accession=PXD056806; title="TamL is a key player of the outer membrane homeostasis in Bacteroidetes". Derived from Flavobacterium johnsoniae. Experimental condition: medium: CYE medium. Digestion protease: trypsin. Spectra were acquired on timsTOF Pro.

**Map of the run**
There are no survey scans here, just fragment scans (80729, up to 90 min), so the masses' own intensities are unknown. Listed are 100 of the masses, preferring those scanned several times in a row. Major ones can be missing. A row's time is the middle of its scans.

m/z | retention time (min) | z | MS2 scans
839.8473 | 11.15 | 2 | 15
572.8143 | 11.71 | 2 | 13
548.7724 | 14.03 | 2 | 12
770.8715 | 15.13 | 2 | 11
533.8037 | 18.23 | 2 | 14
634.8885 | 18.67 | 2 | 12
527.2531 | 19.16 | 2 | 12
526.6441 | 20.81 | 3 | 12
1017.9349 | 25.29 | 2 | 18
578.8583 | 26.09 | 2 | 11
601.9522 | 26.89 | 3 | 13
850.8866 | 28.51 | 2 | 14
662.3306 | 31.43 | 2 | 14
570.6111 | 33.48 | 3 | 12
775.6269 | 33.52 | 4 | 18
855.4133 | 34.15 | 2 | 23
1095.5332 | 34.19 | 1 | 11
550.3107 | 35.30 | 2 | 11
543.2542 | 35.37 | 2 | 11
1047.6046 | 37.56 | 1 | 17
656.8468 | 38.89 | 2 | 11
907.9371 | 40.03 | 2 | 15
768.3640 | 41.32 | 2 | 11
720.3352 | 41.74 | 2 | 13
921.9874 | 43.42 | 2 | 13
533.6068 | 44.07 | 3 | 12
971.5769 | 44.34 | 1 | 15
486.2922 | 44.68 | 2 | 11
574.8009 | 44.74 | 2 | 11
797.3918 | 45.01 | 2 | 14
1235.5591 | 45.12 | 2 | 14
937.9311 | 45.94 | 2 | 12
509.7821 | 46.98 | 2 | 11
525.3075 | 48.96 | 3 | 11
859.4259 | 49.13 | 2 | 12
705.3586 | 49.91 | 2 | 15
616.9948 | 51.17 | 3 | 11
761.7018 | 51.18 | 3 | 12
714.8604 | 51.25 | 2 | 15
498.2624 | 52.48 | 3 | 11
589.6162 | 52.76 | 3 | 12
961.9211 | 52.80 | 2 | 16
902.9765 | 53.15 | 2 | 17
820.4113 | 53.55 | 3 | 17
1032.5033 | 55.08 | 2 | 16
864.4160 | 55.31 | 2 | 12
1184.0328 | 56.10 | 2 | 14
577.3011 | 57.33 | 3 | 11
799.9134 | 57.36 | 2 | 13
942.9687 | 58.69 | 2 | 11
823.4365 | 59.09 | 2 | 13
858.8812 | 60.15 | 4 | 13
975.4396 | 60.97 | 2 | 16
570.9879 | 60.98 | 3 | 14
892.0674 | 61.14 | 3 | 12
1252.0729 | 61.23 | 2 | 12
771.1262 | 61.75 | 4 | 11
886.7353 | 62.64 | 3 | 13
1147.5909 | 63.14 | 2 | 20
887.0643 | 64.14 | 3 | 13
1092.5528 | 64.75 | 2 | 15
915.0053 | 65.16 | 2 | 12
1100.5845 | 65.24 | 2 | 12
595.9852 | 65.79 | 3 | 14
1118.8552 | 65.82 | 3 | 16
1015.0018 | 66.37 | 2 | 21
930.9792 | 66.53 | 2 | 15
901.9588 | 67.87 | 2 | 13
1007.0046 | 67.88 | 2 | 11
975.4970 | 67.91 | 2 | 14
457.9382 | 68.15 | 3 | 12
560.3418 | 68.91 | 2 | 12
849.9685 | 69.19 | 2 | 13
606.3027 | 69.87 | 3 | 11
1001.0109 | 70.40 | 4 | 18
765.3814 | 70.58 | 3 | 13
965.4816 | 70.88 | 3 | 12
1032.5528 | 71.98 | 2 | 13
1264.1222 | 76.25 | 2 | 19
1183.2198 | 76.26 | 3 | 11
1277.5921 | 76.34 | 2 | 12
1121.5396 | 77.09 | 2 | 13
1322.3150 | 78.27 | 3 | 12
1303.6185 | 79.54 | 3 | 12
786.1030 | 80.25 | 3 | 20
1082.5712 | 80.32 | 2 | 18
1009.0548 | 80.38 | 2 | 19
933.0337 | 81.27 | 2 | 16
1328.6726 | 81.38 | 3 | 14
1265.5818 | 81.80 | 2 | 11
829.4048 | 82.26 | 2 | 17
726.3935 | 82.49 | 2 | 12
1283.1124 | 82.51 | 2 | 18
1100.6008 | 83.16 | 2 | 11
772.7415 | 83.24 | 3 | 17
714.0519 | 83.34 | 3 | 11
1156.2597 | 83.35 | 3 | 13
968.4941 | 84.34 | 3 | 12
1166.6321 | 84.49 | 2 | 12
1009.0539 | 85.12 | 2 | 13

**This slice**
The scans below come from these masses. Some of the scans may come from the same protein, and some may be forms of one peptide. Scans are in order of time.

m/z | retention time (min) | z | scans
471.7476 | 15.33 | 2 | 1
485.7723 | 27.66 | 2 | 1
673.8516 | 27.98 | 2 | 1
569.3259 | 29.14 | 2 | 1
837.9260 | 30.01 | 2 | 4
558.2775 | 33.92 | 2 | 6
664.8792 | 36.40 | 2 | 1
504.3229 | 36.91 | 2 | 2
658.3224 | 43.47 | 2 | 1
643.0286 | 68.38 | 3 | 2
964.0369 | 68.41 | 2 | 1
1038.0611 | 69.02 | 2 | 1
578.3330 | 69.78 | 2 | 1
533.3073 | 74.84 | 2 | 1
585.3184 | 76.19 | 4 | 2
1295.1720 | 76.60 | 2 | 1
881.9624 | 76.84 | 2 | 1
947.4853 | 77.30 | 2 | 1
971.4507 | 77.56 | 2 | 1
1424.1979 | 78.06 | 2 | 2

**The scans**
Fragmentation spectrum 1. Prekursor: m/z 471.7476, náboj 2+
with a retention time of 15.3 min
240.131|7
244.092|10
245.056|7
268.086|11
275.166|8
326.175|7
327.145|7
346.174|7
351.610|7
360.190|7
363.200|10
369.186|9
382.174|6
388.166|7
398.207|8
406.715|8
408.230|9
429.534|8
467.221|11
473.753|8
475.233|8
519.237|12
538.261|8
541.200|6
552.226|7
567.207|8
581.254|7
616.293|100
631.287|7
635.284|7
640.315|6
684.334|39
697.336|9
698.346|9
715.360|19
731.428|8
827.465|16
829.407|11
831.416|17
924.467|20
Interpretation: LNVPENEK [0.99]
From: SusC-like TonB-dependent receptor (Fjoh_0665, A5FM73)
Ions assigned:
240.131|7 [unassigned]
244.092|10 [unassigned]
245.056|7 [unassigned]
268.086|11 [unassigned]
275.166|8 [unassigned]
326.175|7 [unassigned]
327.145|7 [unassigned]
346.174|7 [unassigned]
351.610|7 [unassigned]
360.190|7 [unassigned]
363.200|10 [unassigned]
369.186|9 [unassigned]
382.174|6 [unassigned]
388.166|7 [unassigned]
398.207|8 [unassigned]
406.715|8 [unassigned]
408.230|9 [unassigned]
429.534|8 [unassigned]
467.221|11 [unassigned]
473.753|8 [unassigned]
475.233|8 [unassigned]
519.237|12 [y4]
538.261|8 [unassigned]
541.200|6 [unassigned]
552.226|7 [unassigned]
567.207|8 [unassigned]
581.254|7 [unassigned]
616.293|100 [y5]
631.287|7 [unassigned]
635.284|7 [unassigned]
640.315|6 [unassigned]
684.334|39 [unassigned]
697.336|9 [unassigned]
698.346|9 [y6-NH3]
715.360|19 [y6]
731.428|8 [unassigned]
827.465|16 [unassigned]
829.407|11 [y7]
831.416|17 [unassigned]
924.467|20 [unassigned]

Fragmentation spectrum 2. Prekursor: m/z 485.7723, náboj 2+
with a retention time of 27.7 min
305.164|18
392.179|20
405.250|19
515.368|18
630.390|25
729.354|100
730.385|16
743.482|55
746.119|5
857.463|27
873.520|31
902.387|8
Interpretation: LKYDIYR [0.98]
From: Uncharacterized protein (SAMN05444388_101503, A0A1M5GP87)
Ions assigned:
305.164|18 [unassigned]
392.179|20 [YDI internal]
405.250|19 [b3]
515.368|18 [unassigned]
630.390|25 [unassigned]
729.354|100 [y5]
730.385|16 [unassigned]
743.482|55 [unassigned]
746.119|5 [unassigned]
857.463|27 [y6]
873.520|31 [unassigned]
902.387|8 [unassigned]

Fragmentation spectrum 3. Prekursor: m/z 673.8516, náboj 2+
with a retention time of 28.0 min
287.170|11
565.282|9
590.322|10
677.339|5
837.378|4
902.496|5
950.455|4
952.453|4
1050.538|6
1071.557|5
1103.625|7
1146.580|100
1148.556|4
Interpretation: SIPVIC[Carbamidomethyl]SAKDEK [0.99]
From: L-ascorbate metabolism protein UlaG, beta-lactamase superfamily (SAMN05444388_102549, A0A1M5JJX9)
Ions assigned:
287.170|11 [SAK internal]
565.282|9 [y10-NH3++]
590.322|10 [y5]
677.339|5 [y6]
837.378|4 [y7]
902.496|5 [unassigned]
950.455|4 [y8]
952.453|4 [unassigned]
1050.538|6 [unassigned]
1071.557|5 [b10]
1103.625|7 [unassigned]
1146.580|100 [y10]
1148.556|4 [unassigned]

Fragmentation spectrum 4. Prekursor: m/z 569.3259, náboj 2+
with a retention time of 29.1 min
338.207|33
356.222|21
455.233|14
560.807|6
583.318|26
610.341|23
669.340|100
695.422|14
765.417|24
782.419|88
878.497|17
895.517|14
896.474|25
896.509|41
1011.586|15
Interpretation: EILLSNGVHR [0.90]
From: Probable nicotinate-nucleotide pyrophosphorylase [carboxylating] (Fjoh_3488, A5FE64)
Ions assigned:
338.207|33 [b3-H2O]
356.222|21 [b3]
455.233|14 [unassigned]
560.807|6 [p-NH3++]
583.318|26 [unassigned]
610.341|23 [unassigned]
669.340|100 [y6]
695.422|14 [unassigned]
765.417|24 [unassigned]
782.419|88 [y7]
878.497|17 [y8-NH3]
895.517|14 [y8]
896.474|25 [unassigned]
896.509|41 [unassigned]
1011.586|15 [unassigned]

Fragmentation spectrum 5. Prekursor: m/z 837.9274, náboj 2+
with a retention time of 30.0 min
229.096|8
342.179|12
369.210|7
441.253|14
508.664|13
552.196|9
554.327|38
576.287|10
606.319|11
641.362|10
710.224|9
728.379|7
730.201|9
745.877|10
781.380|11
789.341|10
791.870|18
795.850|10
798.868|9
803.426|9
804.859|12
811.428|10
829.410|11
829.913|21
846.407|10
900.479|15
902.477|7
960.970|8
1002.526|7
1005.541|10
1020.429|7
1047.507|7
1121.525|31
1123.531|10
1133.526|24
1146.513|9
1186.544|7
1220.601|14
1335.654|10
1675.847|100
Interpretation: IAGVNVSSTATGPNGSSR [0.90]
From: SusC-like TonB-dependent receptor (Fjoh_0665, A5FM73)
Ions assigned:
229.096|8 [unassigned]
342.179|12 [AGVN internal]
369.210|7 [unassigned]
441.253|14 [unassigned]
508.664|13 [unassigned]
552.196|9 [unassigned]
554.327|38 [b6]
576.287|10 [unassigned]
606.319|11 [unassigned]
641.362|10 [b7]
710.224|9 [unassigned]
728.379|7 [b8]
730.201|9 [unassigned]
745.877|10 [y16++]
781.380|11 [y17++]
789.341|10 [unassigned]
791.870|18 [unassigned]
795.850|10 [unassigned]
798.868|9 [unassigned]
803.426|9 [unassigned]
804.859|12 [unassigned]
811.428|10 [b9-H2O]
829.410|11 [p-NH3++]
829.913|21 [p-NH3++ isotope]
846.407|10 [y9]
900.479|15 [b10]
902.477|7 [unassigned]
960.970|8 [unassigned]
1002.526|7 [unassigned]
1005.541|10 [unassigned]
1020.429|7 [unassigned]
1047.507|7 [unassigned]
1121.525|31 [y12]
1123.531|10 [unassigned]
1133.526|24 [unassigned]
1146.513|9 [unassigned]
1186.544|7 [unassigned]
1220.601|14 [y13]
1335.654|10 [unassigned]
1675.847|100 [unassigned]

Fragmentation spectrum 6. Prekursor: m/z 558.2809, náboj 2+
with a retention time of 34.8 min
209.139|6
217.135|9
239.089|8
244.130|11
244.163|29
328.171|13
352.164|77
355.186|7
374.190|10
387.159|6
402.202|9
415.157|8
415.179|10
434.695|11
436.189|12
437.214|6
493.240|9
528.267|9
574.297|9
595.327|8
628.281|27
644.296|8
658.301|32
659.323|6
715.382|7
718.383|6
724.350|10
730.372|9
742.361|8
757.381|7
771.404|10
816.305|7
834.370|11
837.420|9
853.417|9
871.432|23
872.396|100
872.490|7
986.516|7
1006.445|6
Interpretation: MIFEHVDPK [0.99]
From: Probable nicotinate-nucleotide pyrophosphorylase [carboxylating] (Fjoh_3488, A5FE64)
Ions assigned:
209.139|6 [unassigned]
217.135|9 [a2]
239.089|8 [unassigned]
244.130|11 [unassigned]
244.163|29 [y2]
328.171|13 [unassigned]
352.164|77 [unassigned]
355.186|7 [unassigned]
374.190|10 [b3-H2O]
387.159|6 [unassigned]
402.202|9 [unassigned]
415.157|8 [unassigned]
415.179|10 [unassigned]
434.695|11 [unassigned]
436.189|12 [unassigned]
437.214|6 [unassigned]
493.240|9 [unassigned]
528.267|9 [unassigned]
574.297|9 [unassigned]
595.327|8 [y5]
628.281|27 [unassigned]
644.296|8 [unassigned]
658.301|32 [b5]
659.323|6 [unassigned]
715.382|7 [unassigned]
718.383|6 [unassigned]
724.350|10 [y6]
730.372|9 [unassigned]
742.361|8 [unassigned]
757.381|7 [b6]
771.404|10 [unassigned]
816.305|7 [unassigned]
834.370|11 [unassigned]
837.420|9 [unassigned]
853.417|9 [y7-H2O]
871.432|23 [y7]
872.396|100 [b7]
872.490|7 [unassigned]
986.516|7 [unassigned]
1006.445|6 [unassigned]

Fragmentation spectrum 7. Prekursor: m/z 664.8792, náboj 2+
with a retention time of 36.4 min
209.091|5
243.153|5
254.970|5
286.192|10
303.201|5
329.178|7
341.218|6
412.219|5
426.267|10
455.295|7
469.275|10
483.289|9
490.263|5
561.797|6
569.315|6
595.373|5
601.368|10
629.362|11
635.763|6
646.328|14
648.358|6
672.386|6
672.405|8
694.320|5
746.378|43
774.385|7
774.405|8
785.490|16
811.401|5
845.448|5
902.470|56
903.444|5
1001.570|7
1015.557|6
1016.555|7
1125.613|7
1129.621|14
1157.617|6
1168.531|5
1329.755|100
Interpretation: AKETNIANALVGK [0.99]
From: SusC-like TonB-dependent receptor (Fjoh_0665, A5FM73)
Ions assigned:
209.091|5 [unassigned]
243.153|5 [unassigned]
254.970|5 [unassigned]
286.192|10 [unassigned]
303.201|5 [y3]
329.178|7 [b3]
341.218|6 [unassigned]
412.219|5 [b4-H2O]
426.267|10 [unassigned]
455.295|7 [unassigned]
469.275|10 [unassigned]
483.289|9 [unassigned]
490.263|5 [unassigned]
561.797|6 [unassigned]
569.315|6 [unassigned]
595.373|5 [unassigned]
601.368|10 [y6]
629.362|11 [y12++]
635.763|6 [unassigned]
646.328|14 [unassigned]
648.358|6 [unassigned]
672.386|6 [unassigned]
672.405|8 [y7]
694.320|5 [unassigned]
746.378|43 [unassigned]
774.385|7 [unassigned]
774.405|8 [unassigned]
785.490|16 [y8]
811.401|5 [unassigned]
845.448|5 [unassigned]
902.470|56 [unassigned]
903.444|5 [unassigned]
1001.570|7 [unassigned]
1015.557|6 [unassigned]
1016.555|7 [unassigned]
1125.613|7 [b11]
1129.621|14 [y11]
1157.617|6 [unassigned]
1168.531|5 [unassigned]
1329.755|100 [unassigned]
Probably mixed in: VAAAIGVTGDAVQR, 2+, precursor 664.37. Ions: 483.289 (b6), 746.378 (y7), 845.448 (y8), 902.470 (y9), 1015.557 (y10)

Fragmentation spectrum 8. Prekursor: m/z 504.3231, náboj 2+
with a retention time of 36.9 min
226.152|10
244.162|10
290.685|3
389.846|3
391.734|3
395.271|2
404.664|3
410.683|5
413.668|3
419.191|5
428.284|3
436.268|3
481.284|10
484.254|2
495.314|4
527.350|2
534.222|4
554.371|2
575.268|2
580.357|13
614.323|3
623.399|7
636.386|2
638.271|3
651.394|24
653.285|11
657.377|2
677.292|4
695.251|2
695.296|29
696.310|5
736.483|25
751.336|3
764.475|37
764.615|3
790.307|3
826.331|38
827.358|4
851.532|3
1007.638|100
Interpretation: RNPLVALPK [0.99]
From: L-ascorbate metabolism protein UlaG, beta-lactamase superfamily (SAMN05444388_102549, A0A1M5JJX9)
Ions assigned:
226.152|10 [y2-H2O]
244.162|10 [y2]
290.685|3 [b5++]
389.846|3 [unassigned]
391.734|3 [unassigned]
395.271|2 [unassigned]
404.664|3 [unassigned]
410.683|5 [unassigned]
413.668|3 [unassigned]
419.191|5 [unassigned]
428.284|3 [y4]
436.268|3 [unassigned]
481.284|10 [b4]
484.254|2 [unassigned]
495.314|4 [p-H2O++]
527.350|2 [y5]
534.222|4 [unassigned]
554.371|2 [unassigned]
575.268|2 [unassigned]
580.357|13 [b5]
614.323|3 [unassigned]
623.399|7 [a6]
636.386|2 [unassigned]
638.271|3 [unassigned]
651.394|24 [b6]
653.285|11 [unassigned]
657.377|2 [unassigned]
677.292|4 [unassigned]
695.251|2 [unassigned]
695.296|29 [unassigned]
696.310|5 [unassigned]
736.483|25 [a7]
751.336|3 [unassigned]
764.475|37 [b7]
764.615|3 [unassigned]
790.307|3 [unassigned]
826.331|38 [unassigned]
827.358|4 [unassigned]
851.532|3 [y8]
1007.638|100 [p]

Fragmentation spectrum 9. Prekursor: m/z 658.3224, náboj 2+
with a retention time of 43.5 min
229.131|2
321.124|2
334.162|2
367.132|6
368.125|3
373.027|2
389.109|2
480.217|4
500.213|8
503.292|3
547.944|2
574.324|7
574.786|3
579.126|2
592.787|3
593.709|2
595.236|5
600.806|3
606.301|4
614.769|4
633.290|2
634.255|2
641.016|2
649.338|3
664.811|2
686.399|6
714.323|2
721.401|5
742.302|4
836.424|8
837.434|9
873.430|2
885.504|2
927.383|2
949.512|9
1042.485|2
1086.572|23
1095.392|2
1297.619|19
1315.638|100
Interpretation: DNHIDFAGGITR [0.99]
From: Probable nicotinate-nucleotide pyrophosphorylase [carboxylating] (Fjoh_3488, A5FE64)
Ions assigned:
229.131|2 [unassigned]
321.124|2 [unassigned]
334.162|2 [unassigned]
367.132|6 [b3]
368.125|3 [unassigned]
373.027|2 [unassigned]
389.109|2 [unassigned]
480.217|4 [b4]
500.213|8 [unassigned]
503.292|3 [y5]
547.944|2 [unassigned]
574.324|7 [y6]
574.786|3 [unassigned]
579.126|2 [unassigned]
592.787|3 [unassigned]
593.709|2 [unassigned]
595.236|5 [b5]
600.806|3 [y11++]
606.301|4 [unassigned]
614.769|4 [unassigned]
633.290|2 [unassigned]
634.255|2 [unassigned]
641.016|2 [unassigned]
649.338|3 [unassigned]
664.811|2 [unassigned]
686.399|6 [unassigned]
714.323|2 [unassigned]
721.401|5 [y7]
742.302|4 [b6]
836.424|8 [y8]
837.434|9 [unassigned]
873.430|2 [unassigned]
885.504|2 [unassigned]
927.383|2 [b9]
949.512|9 [y9]
1042.485|2 [unassigned]
1086.572|23 [y10]
1095.392|2 [unassigned]
1297.619|19 [unassigned]
1315.638|100 [p]

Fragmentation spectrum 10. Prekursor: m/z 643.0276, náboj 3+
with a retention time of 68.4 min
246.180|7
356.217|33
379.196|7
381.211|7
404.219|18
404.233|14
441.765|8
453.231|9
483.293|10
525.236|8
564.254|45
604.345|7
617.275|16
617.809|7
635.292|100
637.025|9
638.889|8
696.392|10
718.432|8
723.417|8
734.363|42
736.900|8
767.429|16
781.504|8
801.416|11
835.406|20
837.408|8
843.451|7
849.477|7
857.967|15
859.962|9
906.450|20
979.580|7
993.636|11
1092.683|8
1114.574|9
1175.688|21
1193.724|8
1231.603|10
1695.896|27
Interpretation: VLIELKPDIATVAC[Carbamidomethyl]GTAR [0.99]
From: L-ascorbate metabolism protein UlaG, beta-lactamase superfamily (SAMN05444388_102549, A0A1M5JJX9)
Ions assigned:
246.180|7 [unassigned]
356.217|33 [LIE internal]
379.196|7 [unassigned]
381.211|7 [unassigned]
404.219|18 [y4]
404.233|14 [unassigned]
441.765|8 [unassigned]
453.231|9 [unassigned]
483.293|10 [unassigned]
525.236|8 [unassigned]
564.254|45 [y5]
604.345|7 [unassigned]
617.275|16 [y6-H2O]
617.809|7 [unassigned]
635.292|100 [y6]
637.025|9 [p-H2O+++]
638.889|8 [unassigned]
696.392|10 [unassigned]
718.432|8 [unassigned]
723.417|8 [unassigned]
734.363|42 [y7]
736.900|8 [y14++]
767.429|16 [unassigned]
781.504|8 [unassigned]
801.416|11 [y15++]
835.406|20 [y8]
837.408|8 [unassigned]
843.451|7 [unassigned]
849.477|7 [unassigned]
857.967|15 [y16++]
859.962|9 [unassigned]
906.450|20 [y9]
979.580|7 [unassigned]
993.636|11 [unassigned]
1092.683|8 [b10]
1114.574|9 [unassigned]
1175.688|21 [b11-H2O]
1193.724|8 [b11]
1231.603|10 [y12]
1695.896|27 [unassigned]

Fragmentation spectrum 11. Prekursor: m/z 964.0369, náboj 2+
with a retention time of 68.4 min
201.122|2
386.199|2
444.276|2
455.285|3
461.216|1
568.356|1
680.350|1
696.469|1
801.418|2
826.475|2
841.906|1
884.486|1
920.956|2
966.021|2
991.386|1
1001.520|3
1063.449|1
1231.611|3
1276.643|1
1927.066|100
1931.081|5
Interpretation: VLIELKPDIATVAC[Carbamidomethyl]GTAR [0.60]
From: L-ascorbate metabolism protein UlaG, beta-lactamase superfamily (SAMN05444388_102549, A0A1M5JJX9), if the peptide is right
Ions assigned:
201.122|2 [unassigned]
386.199|2 [unassigned]
444.276|2 [unassigned]
455.285|3 [b4]
461.216|1 [unassigned]
568.356|1 [unassigned]
680.350|1 [y13++]
696.469|1 [b6]
801.418|2 [y15++]
826.475|2 [unassigned]
841.906|1 [unassigned]
884.486|1 [unassigned]
920.956|2 [unassigned]
966.021|2 [unassigned]
991.386|1 [unassigned]
1001.520|3 [y10-H2O]
1063.449|1 [unassigned]
1231.611|3 [y12]
1276.643|1 [unassigned]
1927.066|100 [p]
1931.081|5 [unassigned]

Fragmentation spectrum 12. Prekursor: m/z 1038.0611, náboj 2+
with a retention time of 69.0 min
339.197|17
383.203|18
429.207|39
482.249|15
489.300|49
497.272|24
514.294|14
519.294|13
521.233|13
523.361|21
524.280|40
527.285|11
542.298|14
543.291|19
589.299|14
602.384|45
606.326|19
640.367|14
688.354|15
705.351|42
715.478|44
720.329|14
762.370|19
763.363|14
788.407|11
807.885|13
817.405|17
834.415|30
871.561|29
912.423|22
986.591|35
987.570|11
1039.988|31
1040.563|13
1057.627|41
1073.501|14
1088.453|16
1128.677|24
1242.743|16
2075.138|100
Interpretation: GGTAAALYGANAAN[Deamidated]GVILIQTK [0.99]
From: SusC-like TonB-dependent receptor (Fjoh_0665, A5FM73)
Ions assigned:
339.197|17 [unassigned]
383.203|18 [unassigned]
429.207|39 [b6]
482.249|15 [unassigned]
489.300|49 [y4]
497.272|24 [unassigned]
514.294|14 [unassigned]
519.294|13 [unassigned]
521.233|13 [unassigned]
523.361|21 [unassigned]
524.280|40 [b7-H2O]
527.285|11 [unassigned]
542.298|14 [b7]
543.291|19 [unassigned]
589.299|14 [unassigned]
602.384|45 [y5]
606.326|19 [unassigned]
640.367|14 [unassigned]
688.354|15 [unassigned]
705.351|42 [b8]
715.478|44 [y6]
720.329|14 [unassigned]
762.370|19 [b9]
763.363|14 [unassigned]
788.407|11 [unassigned]
807.885|13 [unassigned]
817.405|17 [unassigned]
834.415|30 [unassigned]
871.561|29 [y8]
912.423|22 [unassigned]
986.591|35 [y9]
987.570|11 [unassigned]
1039.988|31 [unassigned]
1040.563|13 [unassigned]
1057.627|41 [y10]
1073.501|14 [unassigned]
1088.453|16 [unassigned]
1128.677|24 [y11]
1242.743|16 [unassigned]
2075.138|100 [unassigned]

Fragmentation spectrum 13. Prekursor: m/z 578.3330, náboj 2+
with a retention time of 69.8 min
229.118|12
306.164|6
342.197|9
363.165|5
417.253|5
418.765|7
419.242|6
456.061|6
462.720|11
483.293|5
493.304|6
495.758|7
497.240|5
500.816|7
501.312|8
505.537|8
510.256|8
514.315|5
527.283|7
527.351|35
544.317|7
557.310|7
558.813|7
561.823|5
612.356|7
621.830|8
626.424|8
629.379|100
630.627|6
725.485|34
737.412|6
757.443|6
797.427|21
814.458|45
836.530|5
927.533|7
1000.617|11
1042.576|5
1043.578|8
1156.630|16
Interpretation: LDIGQPLLMR [0.99]
From: L-ascorbate metabolism protein UlaG, beta-lactamase superfamily (SAMN05444388_102549, A0A1M5JJX9)
Ions assigned:
229.118|12 [b2]
306.164|6 [y2]
342.197|9 [b3]
363.165|5 [unassigned]
417.253|5 [unassigned]
418.765|7 [unassigned]
419.242|6 [y3]
456.061|6 [unassigned]
462.720|11 [unassigned]
483.293|5 [unassigned]
493.304|6 [unassigned]
495.758|7 [unassigned]
497.240|5 [unassigned]
500.816|7 [unassigned]
501.312|8 [unassigned]
505.537|8 [unassigned]
510.256|8 [b5-NH3]
514.315|5 [y4-H2O]
527.283|7 [b5]
527.351|35 [unassigned]
544.317|7 [unassigned]
557.310|7 [unassigned]
558.813|7 [unassigned]
561.823|5 [unassigned]
612.356|7 [y5-NH3]
621.830|8 [unassigned]
626.424|8 [unassigned]
629.379|100 [y5]
630.627|6 [unassigned]
725.485|34 [unassigned]
737.412|6 [b7]
757.443|6 [y6]
797.427|21 [y7-NH3]
814.458|45 [y7]
836.530|5 [unassigned]
927.533|7 [y8]
1000.617|11 [unassigned]
1042.576|5 [y9]
1043.578|8 [unassigned]
1156.630|16 [unassigned]

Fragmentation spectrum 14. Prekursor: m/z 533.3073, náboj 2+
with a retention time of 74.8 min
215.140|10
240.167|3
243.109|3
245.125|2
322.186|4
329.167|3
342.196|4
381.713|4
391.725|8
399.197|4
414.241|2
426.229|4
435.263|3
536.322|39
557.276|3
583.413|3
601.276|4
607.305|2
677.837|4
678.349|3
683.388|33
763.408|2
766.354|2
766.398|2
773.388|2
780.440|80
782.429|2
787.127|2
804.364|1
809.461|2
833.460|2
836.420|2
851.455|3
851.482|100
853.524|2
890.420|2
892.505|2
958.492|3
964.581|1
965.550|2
Interpretation: TIAPFTIFR [0.99]
From: L-ascorbate metabolism protein UlaG, beta-lactamase superfamily (SAMN05444388_102549, A0A1M5JJX9)
Ions assigned:
215.140|10 [b2]
240.167|3 [unassigned]
243.109|3 [unassigned]
245.125|2 [unassigned]
322.186|4 [y2]
329.167|3 [unassigned]
342.196|4 [y5++]
381.713|4 [y6-H2O++]
391.725|8 [unassigned]
399.197|4 [unassigned]
414.241|2 [unassigned]
426.229|4 [unassigned]
435.263|3 [y3]
536.322|39 [y4]
557.276|3 [unassigned]
583.413|3 [unassigned]
601.276|4 [unassigned]
607.305|2 [unassigned]
677.837|4 [unassigned]
678.349|3 [unassigned]
683.388|33 [y5]
763.408|2 [y6-NH3]
766.354|2 [unassigned]
766.398|2 [unassigned]
773.388|2 [unassigned]
780.440|80 [y6]
782.429|2 [unassigned]
787.127|2 [unassigned]
804.364|1 [unassigned]
809.461|2 [unassigned]
833.460|2 [y7-H2O]
836.420|2 [unassigned]
851.455|3 [unassigned]
851.482|100 [y7]
853.524|2 [unassigned]
890.420|2 [unassigned]
892.505|2 [unassigned]
958.492|3 [unassigned]
964.581|1 [unassigned]
965.550|2 [unassigned]

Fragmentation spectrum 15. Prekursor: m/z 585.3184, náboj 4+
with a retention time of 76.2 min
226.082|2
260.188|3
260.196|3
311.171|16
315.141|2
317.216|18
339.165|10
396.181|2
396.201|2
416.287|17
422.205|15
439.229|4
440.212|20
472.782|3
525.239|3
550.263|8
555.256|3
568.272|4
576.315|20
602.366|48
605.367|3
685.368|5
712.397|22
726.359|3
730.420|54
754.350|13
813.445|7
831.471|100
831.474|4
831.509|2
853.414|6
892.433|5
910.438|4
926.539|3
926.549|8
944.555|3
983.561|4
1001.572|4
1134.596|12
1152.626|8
Interpretation: no confident match

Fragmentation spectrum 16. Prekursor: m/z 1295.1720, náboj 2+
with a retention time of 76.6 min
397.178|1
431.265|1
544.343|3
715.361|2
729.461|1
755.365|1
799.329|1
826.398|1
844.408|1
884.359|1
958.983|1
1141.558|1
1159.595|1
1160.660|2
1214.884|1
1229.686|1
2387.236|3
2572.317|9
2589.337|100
Interpretation: ATTNDIVETTISNASGANTALLNLGK [0.60]
From: SusC-like TonB-dependent receptor (Fjoh_0665, A5FM73), if the peptide is right
Ions assigned:
397.178|1 [unassigned]
431.265|1 [y4]
544.343|3 [y5]
715.361|2 [b7]
729.461|1 [unassigned]
755.365|1 [unassigned]
799.329|1 [unassigned]
826.398|1 [b8-H2O]
844.408|1 [b8]
884.359|1 [unassigned]
958.983|1 [unassigned]
1141.558|1 [b11-H2O]
1159.595|1 [b11]
1160.660|2 [unassigned]
1214.884|1 [unassigned]
1229.686|1 [y13]
2387.236|3 [unassigned]
2572.317|9 [unassigned]
2589.337|100 [p]

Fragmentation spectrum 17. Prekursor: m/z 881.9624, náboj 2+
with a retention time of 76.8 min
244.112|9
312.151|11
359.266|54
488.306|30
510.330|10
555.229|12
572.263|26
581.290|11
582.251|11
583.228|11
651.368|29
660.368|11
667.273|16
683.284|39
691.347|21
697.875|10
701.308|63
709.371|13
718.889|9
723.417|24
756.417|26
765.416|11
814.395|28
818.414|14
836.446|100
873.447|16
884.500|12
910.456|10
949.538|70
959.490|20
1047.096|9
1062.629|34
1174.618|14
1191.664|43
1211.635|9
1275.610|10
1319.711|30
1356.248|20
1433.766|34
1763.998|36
Interpretation: DTINQEIINAYEVIK [0.99]
From: L-threonylcarbamoyladenylate synthase (SAMN05444388_105257, A0A1M5P792)
Ions assigned:
244.112|9 [unassigned]
312.151|11 [b3-H2O]
359.266|54 [y3]
488.306|30 [y4]
510.330|10 [unassigned]
555.229|12 [unassigned]
572.263|26 [b5]
581.290|11 [unassigned]
582.251|11 [unassigned]
583.228|11 [unassigned]
651.368|29 [y5]
660.368|11 [y11++]
667.273|16 [unassigned]
683.284|39 [unassigned]
691.347|21 [unassigned]
697.875|10 [unassigned]
701.308|63 [b6]
709.371|13 [unassigned]
718.889|9 [unassigned]
723.417|24 [unassigned]
756.417|26 [unassigned]
765.416|11 [y13-NH3++]
814.395|28 [b7]
818.414|14 [unassigned]
836.446|100 [y7]
873.447|16 [p-NH3++]
884.500|12 [unassigned]
910.456|10 [b8-NH3]
949.538|70 [y8]
959.490|20 [unassigned]
1047.096|9 [unassigned]
1062.629|34 [y9]
1174.618|14 [y10-NH3]
1191.664|43 [y10]
1211.635|9 [unassigned]
1275.610|10 [b11]
1319.711|30 [y11]
1356.248|20 [unassigned]
1433.766|34 [y12]
1763.998|36 [unassigned]

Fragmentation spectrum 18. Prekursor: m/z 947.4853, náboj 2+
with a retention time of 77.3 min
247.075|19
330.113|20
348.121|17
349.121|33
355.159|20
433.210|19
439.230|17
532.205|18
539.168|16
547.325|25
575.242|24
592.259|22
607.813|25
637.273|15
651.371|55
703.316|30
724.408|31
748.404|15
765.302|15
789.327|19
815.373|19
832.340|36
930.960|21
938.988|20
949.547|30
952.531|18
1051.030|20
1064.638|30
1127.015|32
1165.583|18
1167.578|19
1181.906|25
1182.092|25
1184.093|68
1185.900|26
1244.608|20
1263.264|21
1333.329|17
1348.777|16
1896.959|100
Compared with scan 17, this peptide measures about 131.05 Da heavier. Recurring here: scan 17's y5 and y8. Shifted by that mass: that scan's b5 to 703.316 (b6 here), b6 to 832.340 (b7 here).
Interpretation: MDTINQEIINAYEVIK [0.90]
From: L-threonylcarbamoyladenylate synthase (SAMN05444388_105257, A0A1M5P792)
Ions assigned:
247.075|19 [b2]
330.113|20 [b3-H2O]
348.121|17 [b3]
349.121|33 [unassigned]
355.159|20 [unassigned]
433.210|19 [unassigned]
439.230|17 [unassigned]
532.205|18 [unassigned]
539.168|16 [unassigned]
547.325|25 [unassigned]
575.242|24 [b5]
592.259|22 [unassigned]
607.813|25 [unassigned]
637.273|15 [unassigned]
651.371|55 [y5]
703.316|30 [b6]
724.408|31 [unassigned]
748.404|15 [unassigned]
765.302|15 [unassigned]
789.327|19 [unassigned]
815.373|19 [unassigned]
832.340|36 [b7]
930.960|21 [unassigned]
938.988|20 [p-NH3++]
949.547|30 [y8]
952.531|18 [unassigned]
1051.030|20 [unassigned]
1064.638|30 [unassigned]
1127.015|32 [unassigned]
1165.583|18 [unassigned]
1167.578|19 [unassigned]
1181.906|25 [unassigned]
1182.092|25 [unassigned]
1184.093|68 [unassigned]
1185.900|26 [unassigned]
1244.608|20 [unassigned]
1263.264|21 [unassigned]
1333.329|17 [unassigned]
1348.777|16 [unassigned]
1896.959|100 [unassigned]

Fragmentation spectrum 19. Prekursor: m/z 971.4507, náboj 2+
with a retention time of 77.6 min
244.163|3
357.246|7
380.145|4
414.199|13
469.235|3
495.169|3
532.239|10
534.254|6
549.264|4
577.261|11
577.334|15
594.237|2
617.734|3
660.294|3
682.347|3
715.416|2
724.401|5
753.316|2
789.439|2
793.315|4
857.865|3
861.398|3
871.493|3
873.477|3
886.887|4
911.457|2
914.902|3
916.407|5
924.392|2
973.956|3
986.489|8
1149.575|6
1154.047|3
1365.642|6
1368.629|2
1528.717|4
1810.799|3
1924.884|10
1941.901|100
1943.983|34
Interpretation: IGQDYTDYDFFGYIPK [0.99]
From: SusC-like TonB-dependent receptor (Fjoh_0665, A5FM73)
Ions assigned:
244.163|3 [y2]
357.246|7 [y3]
380.145|4 [DYT internal]
414.199|13 [b4]
469.235|3 [unassigned]
495.169|3 [DYTD internal]
532.239|10 [unassigned]
534.254|6 [unassigned]
549.264|4 [a5]
577.261|11 [b5]
577.334|15 [y5]
594.237|2 [unassigned]
617.734|3 [unassigned]
660.294|3 [b6-H2O]
682.347|3 [unassigned]
715.416|2 [unassigned]
724.401|5 [y6]
753.316|2 [unassigned]
789.439|2 [unassigned]
793.315|4 [unassigned]
857.865|3 [unassigned]
861.398|3 [unassigned]
871.493|3 [unassigned]
873.477|3 [unassigned]
886.887|4 [unassigned]
911.457|2 [unassigned]
914.902|3 [y15++]
916.407|5 [unassigned]
924.392|2 [unassigned]
973.956|3 [unassigned]
986.489|8 [y8]
1149.575|6 [y9]
1154.047|3 [unassigned]
1365.642|6 [y11]
1368.629|2 [unassigned]
1528.717|4 [y12]
1810.799|3 [y15-H2O]
1924.884|10 [unassigned]
1941.901|100 [unassigned]
1943.983|34 [unassigned]

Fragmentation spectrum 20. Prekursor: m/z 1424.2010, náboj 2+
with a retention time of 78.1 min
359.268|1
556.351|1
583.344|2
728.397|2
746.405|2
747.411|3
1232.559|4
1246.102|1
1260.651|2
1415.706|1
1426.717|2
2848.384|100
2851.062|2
Interpretation: EGGIILYPTDTVWGIGC[Carbamidomethyl]DATNPEAVAK [0.60]
From: L-threonylcarbamoyladenylate synthase (SAMN05444388_105257, A0A1M5P792), if the peptide is right
Ions assigned:
359.268|1 [unassigned]
556.351|1 [unassigned]
583.344|2 [b6]
728.397|2 [y7]
746.405|2 [b7]
747.411|3 [unassigned]
1232.559|4 [y12]
1246.102|1 [y23++]
1260.651|2 [unassigned]
1415.706|1 [p-NH3++]
1426.717|2 [unassigned]
2848.384|100 [unassigned]
2851.062|2 [unassigned]

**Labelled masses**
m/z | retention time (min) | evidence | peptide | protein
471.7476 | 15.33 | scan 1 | LNVPENEK | SusC-like TonB-dependent receptor (A5FM73)
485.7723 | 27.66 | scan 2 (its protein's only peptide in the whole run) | LKYDIYR | Uncharacterized protein (A0A1M5GP87) (rests on one peptide)
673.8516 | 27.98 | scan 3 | SIPVIC[Carbamidomethyl]SAKDEK | L-ascorbate metabolism protein UlaG, beta-lactamase superfamily (A0A1M5JJX9)
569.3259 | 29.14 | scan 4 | EILLSNGVHR | Probable nicotinate-nucleotide pyrophosphorylase [carboxylating] (A5FE64)
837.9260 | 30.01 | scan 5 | IAGVNVSSTATGPNGSSR | SusC-like TonB-dependent receptor (A5FM73)
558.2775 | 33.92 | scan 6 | MIFEHVDPK | Probable nicotinate-nucleotide pyrophosphorylase [carboxylating] (A5FE64)
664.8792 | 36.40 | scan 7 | AKETNIANALVGK | SusC-like TonB-dependent receptor (A5FM73)
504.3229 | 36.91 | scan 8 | RNPLVALPK | L-ascorbate metabolism protein UlaG, beta-lactamase superfamily (A0A1M5JJX9)
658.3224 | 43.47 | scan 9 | DNHIDFAGGITR | Probable nicotinate-nucleotide pyrophosphorylase [carboxylating] (A5FE64)
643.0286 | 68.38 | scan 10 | VLIELKPDIATVAC[Carbamidomethyl]GTAR | L-ascorbate metabolism protein UlaG, beta-lactamase superfamily (A0A1M5JJX9)
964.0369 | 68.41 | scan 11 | VLIELKPDIATVAC[Carbamidomethyl]GTAR (uncertain) | L-ascorbate metabolism protein UlaG, beta-lactamase superfamily (A0A1M5JJX9), if the peptide is right
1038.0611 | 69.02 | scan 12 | GGTAAALYGANAAN[Deamidated]GVILIQTK | SusC-like TonB-dependent receptor (A5FM73)
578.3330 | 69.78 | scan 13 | LDIGQPLLMR | L-ascorbate metabolism protein UlaG, beta-lactamase superfamily (A0A1M5JJX9)
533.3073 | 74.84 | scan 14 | TIAPFTIFR | L-ascorbate metabolism protein UlaG, beta-lactamase superfamily (A0A1M5JJX9)
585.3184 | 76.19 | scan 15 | not assigned | -
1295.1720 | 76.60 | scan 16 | ATTNDIVETTISNASGANTALLNLGK (uncertain) | SusC-like TonB-dependent receptor (A5FM73), if the peptide is right
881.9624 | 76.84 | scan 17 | DTINQEIINAYEVIK | L-threonylcarbamoyladenylate synthase (A0A1M5P792)
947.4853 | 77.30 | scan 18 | MDTINQEIINAYEVIK | L-threonylcarbamoyladenylate synthase (A0A1M5P792)
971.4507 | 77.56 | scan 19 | IGQDYTDYDFFGYIPK | SusC-like TonB-dependent receptor (A5FM73)
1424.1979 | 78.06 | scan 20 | EGGIILYPTDTVWGIGC[Carbamidomethyl]DATNPEAVAK (uncertain) | L-threonylcarbamoyladenylate synthase (A0A1M5P792), if the peptide is right

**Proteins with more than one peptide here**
- Scans 1, 5, 7, 12 and 19: 5 peptides of SusC-like TonB-dependent receptor (Fjoh_0665, A5FM73). These scans cover residues 77-84, 149-179, 246-267 and 507-522 of its 1051 residues. Scan 16 may belong here too.
- Scans 3, 8, 10, 13 and 14: 5 peptides of L-ascorbate metabolism protein UlaG, beta-lactamase superfamily (SAMN05444388_102549, A0A1M5JJX9). These scans cover residues 31-39, 44-52, 86-97 and 170-197 of its 255 residues. Scan 11 may belong here too.
- Scans 4, 6 and 9: 3 peptides of Probable nicotinate-nucleotide pyrophosphorylase [carboxylating] (Fjoh_3488, A5FE64). These scans cover residues 60-68, 170-181 and 211-220 of its 285 residues.
- Scans 17 and 18: 2 peptides of L-threonylcarbamoyladenylate synthase (SAMN05444388_105257, A0A1M5P792). These scans cover residues 1-16 of its 189 residues. Scan 20 may belong here too.